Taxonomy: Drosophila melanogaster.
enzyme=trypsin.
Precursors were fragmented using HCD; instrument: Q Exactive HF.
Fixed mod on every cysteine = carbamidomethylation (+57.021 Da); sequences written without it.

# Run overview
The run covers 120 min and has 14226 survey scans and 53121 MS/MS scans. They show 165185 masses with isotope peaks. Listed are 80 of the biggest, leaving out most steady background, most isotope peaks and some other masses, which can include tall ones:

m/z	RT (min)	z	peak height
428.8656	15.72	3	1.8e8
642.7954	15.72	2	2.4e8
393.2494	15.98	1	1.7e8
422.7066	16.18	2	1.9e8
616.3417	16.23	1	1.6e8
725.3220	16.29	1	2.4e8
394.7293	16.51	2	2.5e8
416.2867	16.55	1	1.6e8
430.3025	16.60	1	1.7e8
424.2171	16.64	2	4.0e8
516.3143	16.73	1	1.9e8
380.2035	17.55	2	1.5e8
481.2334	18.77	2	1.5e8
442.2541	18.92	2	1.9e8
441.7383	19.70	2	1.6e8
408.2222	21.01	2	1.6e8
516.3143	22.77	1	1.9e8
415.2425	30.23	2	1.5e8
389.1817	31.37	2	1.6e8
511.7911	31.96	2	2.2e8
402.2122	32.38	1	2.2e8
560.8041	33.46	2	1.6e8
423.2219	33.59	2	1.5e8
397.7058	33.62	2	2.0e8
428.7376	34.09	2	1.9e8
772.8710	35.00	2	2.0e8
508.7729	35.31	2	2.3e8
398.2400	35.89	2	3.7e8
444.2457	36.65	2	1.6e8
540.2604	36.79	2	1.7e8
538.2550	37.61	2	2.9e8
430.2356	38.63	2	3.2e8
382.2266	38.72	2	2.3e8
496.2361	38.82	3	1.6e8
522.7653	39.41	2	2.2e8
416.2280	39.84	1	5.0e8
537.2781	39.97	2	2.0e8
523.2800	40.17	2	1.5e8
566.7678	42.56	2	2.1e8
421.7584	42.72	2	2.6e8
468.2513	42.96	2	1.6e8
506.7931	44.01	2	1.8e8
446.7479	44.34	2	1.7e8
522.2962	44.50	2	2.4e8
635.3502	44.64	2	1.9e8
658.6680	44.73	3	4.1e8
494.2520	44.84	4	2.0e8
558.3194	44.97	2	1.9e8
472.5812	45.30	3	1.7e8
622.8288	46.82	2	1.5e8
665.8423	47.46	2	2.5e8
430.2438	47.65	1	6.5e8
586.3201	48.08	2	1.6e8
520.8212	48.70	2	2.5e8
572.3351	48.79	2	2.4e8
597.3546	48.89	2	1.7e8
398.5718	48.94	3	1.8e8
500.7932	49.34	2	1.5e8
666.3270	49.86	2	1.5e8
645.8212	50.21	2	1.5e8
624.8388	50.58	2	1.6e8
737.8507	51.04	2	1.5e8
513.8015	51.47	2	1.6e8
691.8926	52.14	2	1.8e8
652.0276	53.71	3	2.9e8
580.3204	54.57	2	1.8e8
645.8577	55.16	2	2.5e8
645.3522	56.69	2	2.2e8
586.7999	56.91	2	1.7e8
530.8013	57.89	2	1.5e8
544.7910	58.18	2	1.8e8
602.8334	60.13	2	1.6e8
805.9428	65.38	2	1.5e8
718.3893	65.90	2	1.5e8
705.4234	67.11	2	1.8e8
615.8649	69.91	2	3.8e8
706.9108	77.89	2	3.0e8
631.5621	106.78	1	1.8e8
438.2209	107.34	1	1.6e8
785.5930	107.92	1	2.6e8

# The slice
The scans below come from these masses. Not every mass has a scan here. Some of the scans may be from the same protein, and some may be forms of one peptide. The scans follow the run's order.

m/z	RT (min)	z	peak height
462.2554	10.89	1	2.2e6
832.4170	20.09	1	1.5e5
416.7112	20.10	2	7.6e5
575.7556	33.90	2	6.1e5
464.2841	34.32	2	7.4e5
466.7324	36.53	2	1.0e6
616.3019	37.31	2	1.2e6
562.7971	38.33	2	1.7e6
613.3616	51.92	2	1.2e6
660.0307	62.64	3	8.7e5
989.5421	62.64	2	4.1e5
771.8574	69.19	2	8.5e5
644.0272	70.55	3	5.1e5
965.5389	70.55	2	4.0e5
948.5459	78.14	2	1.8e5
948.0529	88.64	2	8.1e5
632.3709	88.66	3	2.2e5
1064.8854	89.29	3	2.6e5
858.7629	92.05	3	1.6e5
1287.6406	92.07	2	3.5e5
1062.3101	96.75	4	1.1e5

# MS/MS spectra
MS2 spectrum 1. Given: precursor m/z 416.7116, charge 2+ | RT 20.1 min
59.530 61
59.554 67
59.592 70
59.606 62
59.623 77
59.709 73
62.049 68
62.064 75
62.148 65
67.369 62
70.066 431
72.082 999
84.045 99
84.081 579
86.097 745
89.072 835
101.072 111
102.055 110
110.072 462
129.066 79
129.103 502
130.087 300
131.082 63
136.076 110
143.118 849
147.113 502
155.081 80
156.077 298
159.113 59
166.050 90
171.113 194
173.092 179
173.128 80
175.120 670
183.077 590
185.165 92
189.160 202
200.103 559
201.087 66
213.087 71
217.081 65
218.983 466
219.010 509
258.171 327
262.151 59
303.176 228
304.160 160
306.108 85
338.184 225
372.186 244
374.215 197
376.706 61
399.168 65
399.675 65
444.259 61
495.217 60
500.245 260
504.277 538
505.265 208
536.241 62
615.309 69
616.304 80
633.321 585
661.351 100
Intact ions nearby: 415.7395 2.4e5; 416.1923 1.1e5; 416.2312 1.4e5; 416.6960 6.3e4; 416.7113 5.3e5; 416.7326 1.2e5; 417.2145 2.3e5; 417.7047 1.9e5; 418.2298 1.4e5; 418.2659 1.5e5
Labelled peaks: {"175.120": "y1", "304.160": "y2", "504.277": "y4", "633.321": "y5", "200.103": "b2", "615.309": "y5-H2O", "372.186": "y6-H2O 2+", "183.077": "b2-NH3", "84.045": "immonium E-H2O", "86.097": "immonium L/I", "101.072": "immonium Q", "102.055": "immonium E"}
Rank 1: AQESLER, probability 0.90
Protein: MIP04818p (CG14786-RA, C3KGM3)

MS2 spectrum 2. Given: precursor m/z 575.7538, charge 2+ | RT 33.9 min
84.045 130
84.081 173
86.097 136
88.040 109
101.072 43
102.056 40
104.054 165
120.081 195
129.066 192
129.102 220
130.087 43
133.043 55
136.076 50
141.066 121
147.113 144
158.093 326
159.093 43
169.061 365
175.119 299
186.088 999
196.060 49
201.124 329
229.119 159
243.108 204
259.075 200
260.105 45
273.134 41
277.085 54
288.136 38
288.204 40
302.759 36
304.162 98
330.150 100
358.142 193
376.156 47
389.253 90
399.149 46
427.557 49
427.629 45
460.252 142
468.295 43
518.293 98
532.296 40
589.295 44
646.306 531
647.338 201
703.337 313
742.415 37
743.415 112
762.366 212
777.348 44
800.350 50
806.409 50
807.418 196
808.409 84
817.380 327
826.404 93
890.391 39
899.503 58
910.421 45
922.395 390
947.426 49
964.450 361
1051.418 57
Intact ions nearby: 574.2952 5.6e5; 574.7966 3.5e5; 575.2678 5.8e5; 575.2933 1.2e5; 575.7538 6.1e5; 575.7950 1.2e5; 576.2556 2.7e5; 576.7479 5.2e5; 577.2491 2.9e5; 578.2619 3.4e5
Labelled peaks: {"175.119": "y1", "288.204": "y2", "389.253": "y3", "518.293": "y4", "647.338": "y5", "762.366": "y6", "922.395": "y7", "229.119": "b2", "158.093": "y1-NH3", "201.124": "a2", "84.045": "immonium E-H2O", "86.097": "immonium L/I", "88.040": "immonium D", "102.056": "immonium E", "133.043": "immonium C(cam)"}
Rank 1: VECDEETLR, probability 0.99
Protein: MIP04818p (CG14786-RA, C3KGM3)

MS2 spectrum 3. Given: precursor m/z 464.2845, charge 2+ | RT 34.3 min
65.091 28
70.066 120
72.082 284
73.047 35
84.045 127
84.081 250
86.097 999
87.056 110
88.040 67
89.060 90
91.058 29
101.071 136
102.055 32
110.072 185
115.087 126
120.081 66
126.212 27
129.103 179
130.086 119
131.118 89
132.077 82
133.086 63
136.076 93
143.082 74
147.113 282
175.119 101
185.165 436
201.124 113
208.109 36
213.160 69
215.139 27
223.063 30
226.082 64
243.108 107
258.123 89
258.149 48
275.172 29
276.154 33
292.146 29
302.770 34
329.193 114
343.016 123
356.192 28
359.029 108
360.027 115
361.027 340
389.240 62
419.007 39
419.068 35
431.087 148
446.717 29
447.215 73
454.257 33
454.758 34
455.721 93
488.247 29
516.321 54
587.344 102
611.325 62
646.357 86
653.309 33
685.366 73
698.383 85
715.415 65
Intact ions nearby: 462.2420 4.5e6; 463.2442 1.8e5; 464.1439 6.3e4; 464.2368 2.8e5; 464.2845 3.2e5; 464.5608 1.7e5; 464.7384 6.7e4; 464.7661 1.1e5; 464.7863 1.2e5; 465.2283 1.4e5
Labelled peaks: {"147.113": "y1", "275.172": "y2", "516.321": "y4", "587.344": "y5", "715.415": "y6", "213.160": "b2", "129.103": "y1-H2O", "130.086": "y1-NH3", "258.149": "y2-NH3", "698.383": "y6-NH3", "185.165": "a2", "72.082": "immonium V", "84.045": "immonium Q-NH3", "84.081": "immonium K-NH3", "86.097": "immonium L/I", "101.071": "immonium Q"}
Rank 1: VIQALQQK, probability 0.98
Protein: MIP04818p (CG14786-RA, C3KGM3)

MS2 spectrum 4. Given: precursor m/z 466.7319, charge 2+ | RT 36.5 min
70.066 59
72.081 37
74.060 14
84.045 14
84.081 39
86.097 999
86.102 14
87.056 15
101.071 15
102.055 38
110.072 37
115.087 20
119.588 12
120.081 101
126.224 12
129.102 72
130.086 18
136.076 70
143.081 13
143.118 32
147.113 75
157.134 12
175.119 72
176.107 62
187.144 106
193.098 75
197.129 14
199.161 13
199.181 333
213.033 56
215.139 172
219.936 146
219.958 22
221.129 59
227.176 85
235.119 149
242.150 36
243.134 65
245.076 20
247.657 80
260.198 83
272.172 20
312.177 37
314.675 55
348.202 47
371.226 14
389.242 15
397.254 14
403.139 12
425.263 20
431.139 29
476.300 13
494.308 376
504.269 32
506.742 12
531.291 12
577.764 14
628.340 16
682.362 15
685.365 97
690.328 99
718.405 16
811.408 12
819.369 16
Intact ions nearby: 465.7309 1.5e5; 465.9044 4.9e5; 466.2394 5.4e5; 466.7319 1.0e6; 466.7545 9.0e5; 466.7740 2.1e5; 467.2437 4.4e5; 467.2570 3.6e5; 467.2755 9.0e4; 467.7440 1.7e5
Labelled peaks: {"147.113": "y1", "260.198": "y2", "389.242": "y3", "504.269": "y4", "690.328": "y6", "819.369": "y7", "243.134": "b2", "129.102": "y1-H2O", "130.086": "y1-NH3", "371.226": "y3-H2O", "215.139": "a2", "431.139": "int EADD", "84.045": "immonium E-H2O", "84.081": "immonium K-NH3", "86.097": "immonium L/I", "102.055": "immonium E"}
Rank 1: LEADDELK, probability 0.99
Protein: MIP04818p (CG14786-RA, C3KGM3)

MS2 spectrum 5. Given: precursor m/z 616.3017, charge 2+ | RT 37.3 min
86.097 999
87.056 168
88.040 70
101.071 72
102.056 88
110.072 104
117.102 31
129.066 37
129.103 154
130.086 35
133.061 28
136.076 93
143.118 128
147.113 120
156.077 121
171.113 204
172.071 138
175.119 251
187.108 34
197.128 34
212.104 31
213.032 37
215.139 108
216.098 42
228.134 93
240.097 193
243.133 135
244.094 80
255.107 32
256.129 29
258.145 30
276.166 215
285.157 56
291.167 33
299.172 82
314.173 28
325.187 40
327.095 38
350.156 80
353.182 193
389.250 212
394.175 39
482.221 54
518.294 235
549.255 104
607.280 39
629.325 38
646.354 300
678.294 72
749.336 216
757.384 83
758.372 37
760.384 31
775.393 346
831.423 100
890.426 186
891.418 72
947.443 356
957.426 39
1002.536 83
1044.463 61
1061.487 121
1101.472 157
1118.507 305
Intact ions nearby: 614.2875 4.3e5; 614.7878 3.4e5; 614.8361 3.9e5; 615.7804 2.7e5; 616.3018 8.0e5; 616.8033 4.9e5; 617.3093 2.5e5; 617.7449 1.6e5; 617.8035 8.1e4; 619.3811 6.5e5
Labelled peaks: {"175.119": "y1", "276.166": "y2", "389.250": "y3", "518.294": "y4", "646.354": "y5", "775.393": "y6", "890.426": "y7", "947.443": "y8", "1061.487": "y9", "1118.507": "y10", "171.113": "b2", "285.157": "b3", "629.325": "y5-NH3", "757.384": "y6-H2O", "758.372": "y6-NH3", "1044.463": "y9-NH3", "1101.472": "y10-NH3", "143.118": "a2", "172.071": "int GN", "197.128": "int LT-H2O", "215.139": "int LT", "243.133": "int EL", "86.097": "immonium L/I", "87.056": "immonium N", "88.040": "immonium D", "101.071": "immonium Q", "102.056": "immonium E"}
Rank 1: LGNGDEQELTR, probability 0.99
Protein: MIP04818p (CG14786-RA, C3KGM3)

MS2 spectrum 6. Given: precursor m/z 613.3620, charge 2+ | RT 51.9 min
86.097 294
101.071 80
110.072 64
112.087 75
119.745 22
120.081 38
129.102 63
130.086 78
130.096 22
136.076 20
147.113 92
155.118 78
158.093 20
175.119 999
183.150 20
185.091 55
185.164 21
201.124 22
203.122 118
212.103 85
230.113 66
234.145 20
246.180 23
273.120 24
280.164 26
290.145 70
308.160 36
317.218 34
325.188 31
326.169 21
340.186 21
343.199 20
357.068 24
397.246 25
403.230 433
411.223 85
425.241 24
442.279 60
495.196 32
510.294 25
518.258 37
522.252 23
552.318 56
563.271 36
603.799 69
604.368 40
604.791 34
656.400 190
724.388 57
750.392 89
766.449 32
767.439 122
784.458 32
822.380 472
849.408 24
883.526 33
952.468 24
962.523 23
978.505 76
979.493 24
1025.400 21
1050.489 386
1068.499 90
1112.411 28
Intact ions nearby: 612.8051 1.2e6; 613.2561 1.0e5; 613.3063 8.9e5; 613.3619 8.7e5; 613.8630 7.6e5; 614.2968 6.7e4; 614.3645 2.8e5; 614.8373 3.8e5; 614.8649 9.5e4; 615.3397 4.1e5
Labelled peaks: {"147.113": "y1", "246.180": "y2", "317.218": "y3", "656.400": "y6", "784.458": "y7", "883.526": "y8", "230.113": "b2", "343.199": "b3", "129.102": "y1-H2O", "130.086": "y1-NH3", "766.449": "y7-H2O", "767.439": "y7-NH3", "212.103": "b2-H2O", "325.188": "b3-H2O", "326.169": "b3-NH3", "425.241": "b4-NH3", "552.318": "b5-H2O", "962.523": "b9-H2O", "101.071": "a1", "340.186": "int PLE", "411.223": "int PLEA", "510.294": "int PLEAV", "86.097": "immonium L/I"}
Rank 1: QTLVQPLEAVK, probability 0.99
Protein: MIP04818p (CG14786-RA, C3KGM3)

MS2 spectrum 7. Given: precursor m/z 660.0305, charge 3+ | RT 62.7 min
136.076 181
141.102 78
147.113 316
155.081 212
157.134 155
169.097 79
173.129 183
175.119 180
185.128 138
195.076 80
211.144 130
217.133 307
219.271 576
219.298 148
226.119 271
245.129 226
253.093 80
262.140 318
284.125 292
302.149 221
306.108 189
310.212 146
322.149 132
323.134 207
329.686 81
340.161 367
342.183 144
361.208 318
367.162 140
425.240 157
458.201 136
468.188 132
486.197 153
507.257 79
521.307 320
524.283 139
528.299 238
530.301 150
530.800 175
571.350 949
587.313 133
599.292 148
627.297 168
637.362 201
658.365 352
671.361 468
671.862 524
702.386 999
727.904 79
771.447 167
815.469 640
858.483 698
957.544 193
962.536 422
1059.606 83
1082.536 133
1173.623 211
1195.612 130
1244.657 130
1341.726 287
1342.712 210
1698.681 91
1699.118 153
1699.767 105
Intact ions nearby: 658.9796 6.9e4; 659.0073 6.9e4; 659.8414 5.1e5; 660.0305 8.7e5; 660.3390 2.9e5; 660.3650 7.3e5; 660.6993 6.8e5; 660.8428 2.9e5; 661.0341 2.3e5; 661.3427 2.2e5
Labelled peaks: {"147.113": "y1", "521.307": "y5", "658.365": "y6", "329.686": "y6 2+", "771.447": "y7", "858.483": "y8", "957.544": "y9", "1173.623": "y11", "587.313": "y11 2+", "1244.657": "y12", "1341.726": "y13", "671.361": "y13 2+", "727.904": "y14 2+", "340.161": "b3", "524.283": "b5", "637.362": "b6", "195.076": "b2-NH3", "322.149": "b3-H2O", "323.134": "b3-NH3", "507.257": "b5-NH3", "284.125": "int PAD", "671.862": "y13 2+ isotope"}
Rank 1: NPQLALPADTVSLHGGFIK, probability 0.99
Protein: MIP04818p (CG14786-RA, C3KGM3)
Another precursor seems to contribute: SDGPFIMPIVDK, 2+, precursor 659.84. Ions: y2 262.140, y3 361.208, y6 702.386, y7 815.469, y8 962.536

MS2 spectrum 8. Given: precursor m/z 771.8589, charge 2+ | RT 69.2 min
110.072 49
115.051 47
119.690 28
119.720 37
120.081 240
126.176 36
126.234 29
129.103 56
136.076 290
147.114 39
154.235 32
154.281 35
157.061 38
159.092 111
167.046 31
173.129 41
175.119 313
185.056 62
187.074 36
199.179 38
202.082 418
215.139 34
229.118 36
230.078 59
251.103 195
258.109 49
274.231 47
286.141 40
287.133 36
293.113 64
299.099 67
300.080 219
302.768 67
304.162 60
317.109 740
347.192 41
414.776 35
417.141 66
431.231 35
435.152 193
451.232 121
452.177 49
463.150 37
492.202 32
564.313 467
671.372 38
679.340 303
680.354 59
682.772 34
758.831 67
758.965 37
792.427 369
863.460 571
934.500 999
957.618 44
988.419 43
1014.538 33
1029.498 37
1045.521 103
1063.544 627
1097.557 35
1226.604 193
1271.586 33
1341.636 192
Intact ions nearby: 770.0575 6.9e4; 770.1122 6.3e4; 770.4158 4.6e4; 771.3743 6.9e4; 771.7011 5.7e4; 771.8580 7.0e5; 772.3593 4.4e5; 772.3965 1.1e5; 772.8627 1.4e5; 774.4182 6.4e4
Labelled peaks: {"175.119": "y1", "304.162": "y2", "451.232": "y3", "564.313": "y4", "679.340": "y5", "792.427": "y6", "863.460": "y7", "934.500": "y8", "1063.544": "y9", "1226.604": "y10", "1341.636": "y11", "202.082": "b2", "317.109": "b3", "287.133": "y2-NH3", "1045.521": "y9-H2O", "185.056": "b2-NH3", "299.099": "b3-H2O", "300.080": "b3-NH3", "463.150": "b4-NH3", "229.118": "int LD", "230.078": "int ND", "293.113": "int YE", "120.081": "immonium F", "136.076": "immonium Y"}
Rank 1: SNDYEAALDLFER, probability 0.99
Protein: MIP04818p (CG14786-RA, C3KGM3)

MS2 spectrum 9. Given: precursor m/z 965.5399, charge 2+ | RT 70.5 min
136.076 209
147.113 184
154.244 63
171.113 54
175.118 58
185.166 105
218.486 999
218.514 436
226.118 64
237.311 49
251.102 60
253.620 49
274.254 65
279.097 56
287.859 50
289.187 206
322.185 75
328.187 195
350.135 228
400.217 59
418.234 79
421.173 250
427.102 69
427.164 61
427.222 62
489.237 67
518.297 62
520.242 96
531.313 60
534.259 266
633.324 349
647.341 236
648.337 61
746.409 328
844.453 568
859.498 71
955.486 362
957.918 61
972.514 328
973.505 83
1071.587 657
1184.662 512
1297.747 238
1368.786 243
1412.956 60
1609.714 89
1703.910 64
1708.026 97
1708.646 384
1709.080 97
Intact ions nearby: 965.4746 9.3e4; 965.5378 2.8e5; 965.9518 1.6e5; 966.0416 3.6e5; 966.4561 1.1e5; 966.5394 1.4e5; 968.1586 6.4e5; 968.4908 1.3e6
Labelled peaks: {"147.113": "y1", "289.187": "y3", "418.234": "y4", "531.313": "y5", "844.453": "y8", "972.514": "y9", "1071.587": "y10", "1184.662": "y11", "1297.747": "y12", "1368.786": "y13", "328.187": "b3", "633.324": "b6", "746.409": "b7", "859.498": "b8", "400.217": "y4-H2O", "955.486": "y9-NH3", "185.166": "a2", "251.102": "int DY-CO", "279.097": "int DY", "350.135": "int DYA", "421.173": "int DYAA", "136.076": "immonium Y"}
Rank 1: VIDYAALLVQGQQLEAAK, probability 0.99
Protein: MIP04818p (CG14786-RA, C3KGM3)

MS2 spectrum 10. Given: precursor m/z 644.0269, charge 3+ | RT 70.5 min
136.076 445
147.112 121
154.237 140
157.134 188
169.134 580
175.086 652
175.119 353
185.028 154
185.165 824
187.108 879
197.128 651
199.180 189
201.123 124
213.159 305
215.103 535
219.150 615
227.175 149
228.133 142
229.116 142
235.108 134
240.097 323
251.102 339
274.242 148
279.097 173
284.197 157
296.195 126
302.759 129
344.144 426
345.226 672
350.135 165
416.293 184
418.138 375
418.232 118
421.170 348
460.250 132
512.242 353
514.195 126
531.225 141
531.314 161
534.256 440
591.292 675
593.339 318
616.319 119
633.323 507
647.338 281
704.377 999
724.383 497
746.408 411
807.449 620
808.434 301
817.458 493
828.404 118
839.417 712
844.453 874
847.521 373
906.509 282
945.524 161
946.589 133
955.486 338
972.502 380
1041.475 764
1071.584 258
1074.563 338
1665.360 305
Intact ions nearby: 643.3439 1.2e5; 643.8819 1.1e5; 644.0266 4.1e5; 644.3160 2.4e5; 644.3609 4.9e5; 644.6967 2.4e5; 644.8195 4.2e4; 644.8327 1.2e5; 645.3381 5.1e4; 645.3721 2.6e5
The same neutral mass as scan 9, at another charge and at about the same time. Shared peaks include scan 9's b6, b7, y1, y4, y5, y8, y9 and y10.
Labelled peaks: {"147.112": "y1", "418.232": "y4", "531.314": "y5", "844.453": "y8", "972.502": "y9", "1071.584": "y10", "213.159": "b2", "633.323": "b6", "746.408": "b7", "201.123": "y2-NH3", "955.486": "y9-NH3", "185.165": "a2", "350.135": "int DYA", "421.170": "int DYAA", "136.076": "immonium Y"}
Rank 1: VIDYAALLVQGQQLEAAK, probability 0.99
Protein: MIP04818p (CG14786-RA, C3KGM3)

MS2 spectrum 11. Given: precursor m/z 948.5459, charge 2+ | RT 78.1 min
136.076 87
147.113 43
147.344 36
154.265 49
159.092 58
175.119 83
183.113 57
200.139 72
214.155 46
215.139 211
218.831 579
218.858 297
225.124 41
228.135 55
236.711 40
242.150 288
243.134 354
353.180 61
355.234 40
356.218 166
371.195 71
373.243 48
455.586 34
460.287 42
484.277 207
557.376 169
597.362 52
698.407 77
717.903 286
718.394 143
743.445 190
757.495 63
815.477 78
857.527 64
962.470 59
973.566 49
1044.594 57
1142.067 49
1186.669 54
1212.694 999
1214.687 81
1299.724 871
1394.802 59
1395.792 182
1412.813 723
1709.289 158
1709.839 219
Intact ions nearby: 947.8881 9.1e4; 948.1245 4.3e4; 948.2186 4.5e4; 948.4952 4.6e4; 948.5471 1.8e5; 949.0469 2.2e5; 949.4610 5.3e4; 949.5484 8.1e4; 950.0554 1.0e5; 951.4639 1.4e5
Labelled peaks: {"175.119": "y1", "460.287": "y4", "757.495": "y7", "973.566": "y9", "1044.594": "y10", "1212.694": "y12", "1299.724": "y13", "1412.813": "y14", "243.134": "b2", "356.218": "b3", "484.277": "b4", "597.362": "b5", "1394.802": "y14-H2O", "1395.792": "y14-NH3", "225.124": "b2-H2O", "215.139": "a2", "214.155": "int LQ-CO", "242.150": "int LQ", "353.180": "int ELQ-H2O", "355.234": "int LQI", "371.195": "int ELQ"}
Rank 1: LELQISPAASEALLSVVR, probability 0.99
Protein: MIP04818p (CG14786-RA, C3KGM3)

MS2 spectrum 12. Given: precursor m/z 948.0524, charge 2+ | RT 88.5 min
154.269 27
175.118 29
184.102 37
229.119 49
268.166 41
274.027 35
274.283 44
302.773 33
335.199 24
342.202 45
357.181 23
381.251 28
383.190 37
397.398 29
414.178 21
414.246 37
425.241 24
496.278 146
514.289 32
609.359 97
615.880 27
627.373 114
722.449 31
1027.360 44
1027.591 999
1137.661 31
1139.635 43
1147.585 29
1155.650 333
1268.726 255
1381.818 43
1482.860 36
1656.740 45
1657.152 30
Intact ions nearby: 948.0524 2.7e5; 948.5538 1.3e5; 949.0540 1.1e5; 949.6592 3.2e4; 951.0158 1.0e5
Labelled peaks: {"175.118": "y1", "1027.591": "y10", "1155.650": "y11", "1268.726": "y12", "1381.818": "y13", "1482.860": "y14", "229.119": "b2", "342.202": "b3", "514.289": "b5", "627.373": "b6", "496.278": "b5-H2O", "609.359": "b6-H2O", "722.449": "b7-H2O"}
Rank 1: LDLATLLQPLSSLAVNAR, probability 0.90
Protein: MIP04818p (CG14786-RA, C3KGM3)

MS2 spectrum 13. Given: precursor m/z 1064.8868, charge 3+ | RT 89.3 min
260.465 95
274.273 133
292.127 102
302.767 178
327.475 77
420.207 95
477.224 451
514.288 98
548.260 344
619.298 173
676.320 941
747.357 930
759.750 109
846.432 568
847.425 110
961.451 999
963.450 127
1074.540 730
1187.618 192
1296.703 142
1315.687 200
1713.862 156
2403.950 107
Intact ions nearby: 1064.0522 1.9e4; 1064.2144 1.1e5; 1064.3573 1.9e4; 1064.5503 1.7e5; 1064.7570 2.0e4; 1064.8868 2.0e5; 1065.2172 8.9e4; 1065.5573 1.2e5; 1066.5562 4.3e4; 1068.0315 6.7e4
Labelled peaks: {"420.207": "y3", "477.224": "y4", "548.260": "y5", "619.298": "y6", "676.320": "y7", "747.357": "y8", "846.432": "y9", "961.451": "y10", "1074.540": "y11", "1187.618": "y12", "1315.687": "y14", "514.288": "b5", "1296.703": "b13", "292.127": "int YGA"}
Rank 1: SLLAEIAVYHGAADSTLYGALLDVAGAAGNMR via the M+2 peak, probability 0.90
Protein: MIP04818p (CG14786-RA, C3KGM3)

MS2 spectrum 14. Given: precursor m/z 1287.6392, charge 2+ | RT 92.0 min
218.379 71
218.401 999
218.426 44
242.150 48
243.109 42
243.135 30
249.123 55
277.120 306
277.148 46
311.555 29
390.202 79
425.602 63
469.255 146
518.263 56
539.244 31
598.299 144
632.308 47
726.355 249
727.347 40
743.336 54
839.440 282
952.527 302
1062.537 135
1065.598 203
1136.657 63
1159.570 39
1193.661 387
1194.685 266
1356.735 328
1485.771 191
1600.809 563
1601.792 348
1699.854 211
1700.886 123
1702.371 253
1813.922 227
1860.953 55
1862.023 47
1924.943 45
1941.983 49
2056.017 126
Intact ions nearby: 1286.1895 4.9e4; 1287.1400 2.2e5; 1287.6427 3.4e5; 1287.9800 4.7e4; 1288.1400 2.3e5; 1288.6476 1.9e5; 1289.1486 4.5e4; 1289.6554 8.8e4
Labelled peaks: {"469.255": "y3", "598.299": "y4", "726.355": "y5", "839.440": "y6", "952.527": "y7", "1065.598": "y8", "1136.657": "y9", "1193.661": "y10", "1356.735": "y11", "1485.771": "y12", "1600.809": "y13", "1699.854": "y14", "1813.922": "y15", "1941.983": "y16", "2056.017": "y17", "277.120": "b2", "390.202": "b3", "518.263": "b4", "632.308": "b5", "1924.943": "y16-NH3", "743.336": "b6-NH3", "249.123": "a2", "242.150": "int LQ", "243.109": "int QN", "243.135": "int EL"}
Rank 1: FELQNQNVDEYGALLLQEFFR via the M+1 peak, probability 0.99
Protein: MIP04818p (CG14786-RA, C3KGM3)

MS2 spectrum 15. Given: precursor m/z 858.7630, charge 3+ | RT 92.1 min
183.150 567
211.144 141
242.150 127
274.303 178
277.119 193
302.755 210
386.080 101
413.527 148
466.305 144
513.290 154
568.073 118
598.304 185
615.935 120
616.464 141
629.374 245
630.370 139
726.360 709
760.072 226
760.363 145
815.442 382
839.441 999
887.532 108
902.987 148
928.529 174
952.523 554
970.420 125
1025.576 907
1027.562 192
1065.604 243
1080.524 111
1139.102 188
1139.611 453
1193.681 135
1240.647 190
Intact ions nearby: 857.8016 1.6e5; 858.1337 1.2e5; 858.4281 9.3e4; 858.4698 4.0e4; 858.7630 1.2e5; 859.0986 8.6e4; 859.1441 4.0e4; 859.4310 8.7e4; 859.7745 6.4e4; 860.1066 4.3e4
Labelled peaks: {"598.304": "y4", "726.360": "y5", "839.441": "y6", "952.523": "y7", "1065.604": "y8", "1193.681": "y10", "277.119": "b2", "760.363": "b6", "242.150": "int GAL"}
Rank 1: FELQNQNVDEYGALLLQEFFR via the M+1 peak, probability 0.90
Protein: MIP04818p (CG14786-RA, C3KGM3)

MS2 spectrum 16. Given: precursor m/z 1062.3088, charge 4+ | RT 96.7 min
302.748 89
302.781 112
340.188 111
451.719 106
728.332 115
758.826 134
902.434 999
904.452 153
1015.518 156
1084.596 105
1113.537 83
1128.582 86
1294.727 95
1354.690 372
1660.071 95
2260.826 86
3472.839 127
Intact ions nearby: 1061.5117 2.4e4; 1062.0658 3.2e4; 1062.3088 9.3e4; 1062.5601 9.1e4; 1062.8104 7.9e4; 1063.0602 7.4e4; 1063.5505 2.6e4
Labelled peaks: {"902.434": "y8", "451.719": "y8 2+", "1015.518": "y9", "1128.582": "y10", "1354.690": "y12", "1084.596": "b10", "1294.727": "b12", "340.188": "int PEL"}
Rank 1: LLELLQESASPLGVGIEEVHFLLGSCVPELLPAQSSQER via the M+1 peak, probability 0.60
Protein: MIP04818p (CG14786-RA, C3KGM3), if the peptide is right

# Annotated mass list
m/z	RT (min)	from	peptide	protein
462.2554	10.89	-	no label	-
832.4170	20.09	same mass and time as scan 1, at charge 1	AQESLER	MIP04818p (C3KGM3)
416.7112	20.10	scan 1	AQESLER	MIP04818p (C3KGM3)
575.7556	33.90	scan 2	VECDEETLR	MIP04818p (C3KGM3)
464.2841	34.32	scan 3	VIQALQQK	MIP04818p (C3KGM3)
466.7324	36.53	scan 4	LEADDELK	MIP04818p (C3KGM3)
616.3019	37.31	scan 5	LGNGDEQELTR	MIP04818p (C3KGM3)
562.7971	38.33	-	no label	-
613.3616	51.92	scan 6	QTLVQPLEAVK	MIP04818p (C3KGM3)
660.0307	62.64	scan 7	NPQLALPADTVSLHGGFIK	MIP04818p (C3KGM3)
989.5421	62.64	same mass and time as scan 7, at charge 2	NPQLALPADTVSLHGGFIK	MIP04818p (C3KGM3)
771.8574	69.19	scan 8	SNDYEAALDLFER	MIP04818p (C3KGM3)
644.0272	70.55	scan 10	VIDYAALLVQGQQLEAAK	MIP04818p (C3KGM3)
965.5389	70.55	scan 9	VIDYAALLVQGQQLEAAK	MIP04818p (C3KGM3)
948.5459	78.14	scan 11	LELQISPAASEALLSVVR	MIP04818p (C3KGM3)
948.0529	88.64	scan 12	LDLATLLQPLSSLAVNAR	MIP04818p (C3KGM3)
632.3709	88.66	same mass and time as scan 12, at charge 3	LDLATLLQPLSSLAVNAR	MIP04818p (C3KGM3)
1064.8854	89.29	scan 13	SLLAEIAVYHGAADSTLYGALLDVAGAAGNMR via the M+2 peak	MIP04818p (C3KGM3)
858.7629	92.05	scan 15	FELQNQNVDEYGALLLQEFFR via the M+1 peak	MIP04818p (C3KGM3)
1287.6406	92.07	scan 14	FELQNQNVDEYGALLLQEFFR via the M+1 peak	MIP04818p (C3KGM3)
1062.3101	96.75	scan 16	LLELLQESASPLGVGIEEVHFLLGSCVPELLPAQSSQER via the M+1 peak (uncertain)	MIP04818p (C3KGM3), if the peptide is right

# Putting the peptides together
- Scans 1, 2, 3, 4, 5, 6, 7, 8, 9, 10, 11, 12, 13, 14 and 15: 13 peptides of MIP04818p (CG14786-RA, C3KGM3). These scans cover residues 204-235, 389-409, 496-504, 513-523, 563-580, 591-598, 638-655, 676-694, 773-779, 794-811, 923-933 and 1041-1061 of its 1092 residues. Scan 16 may belong here too.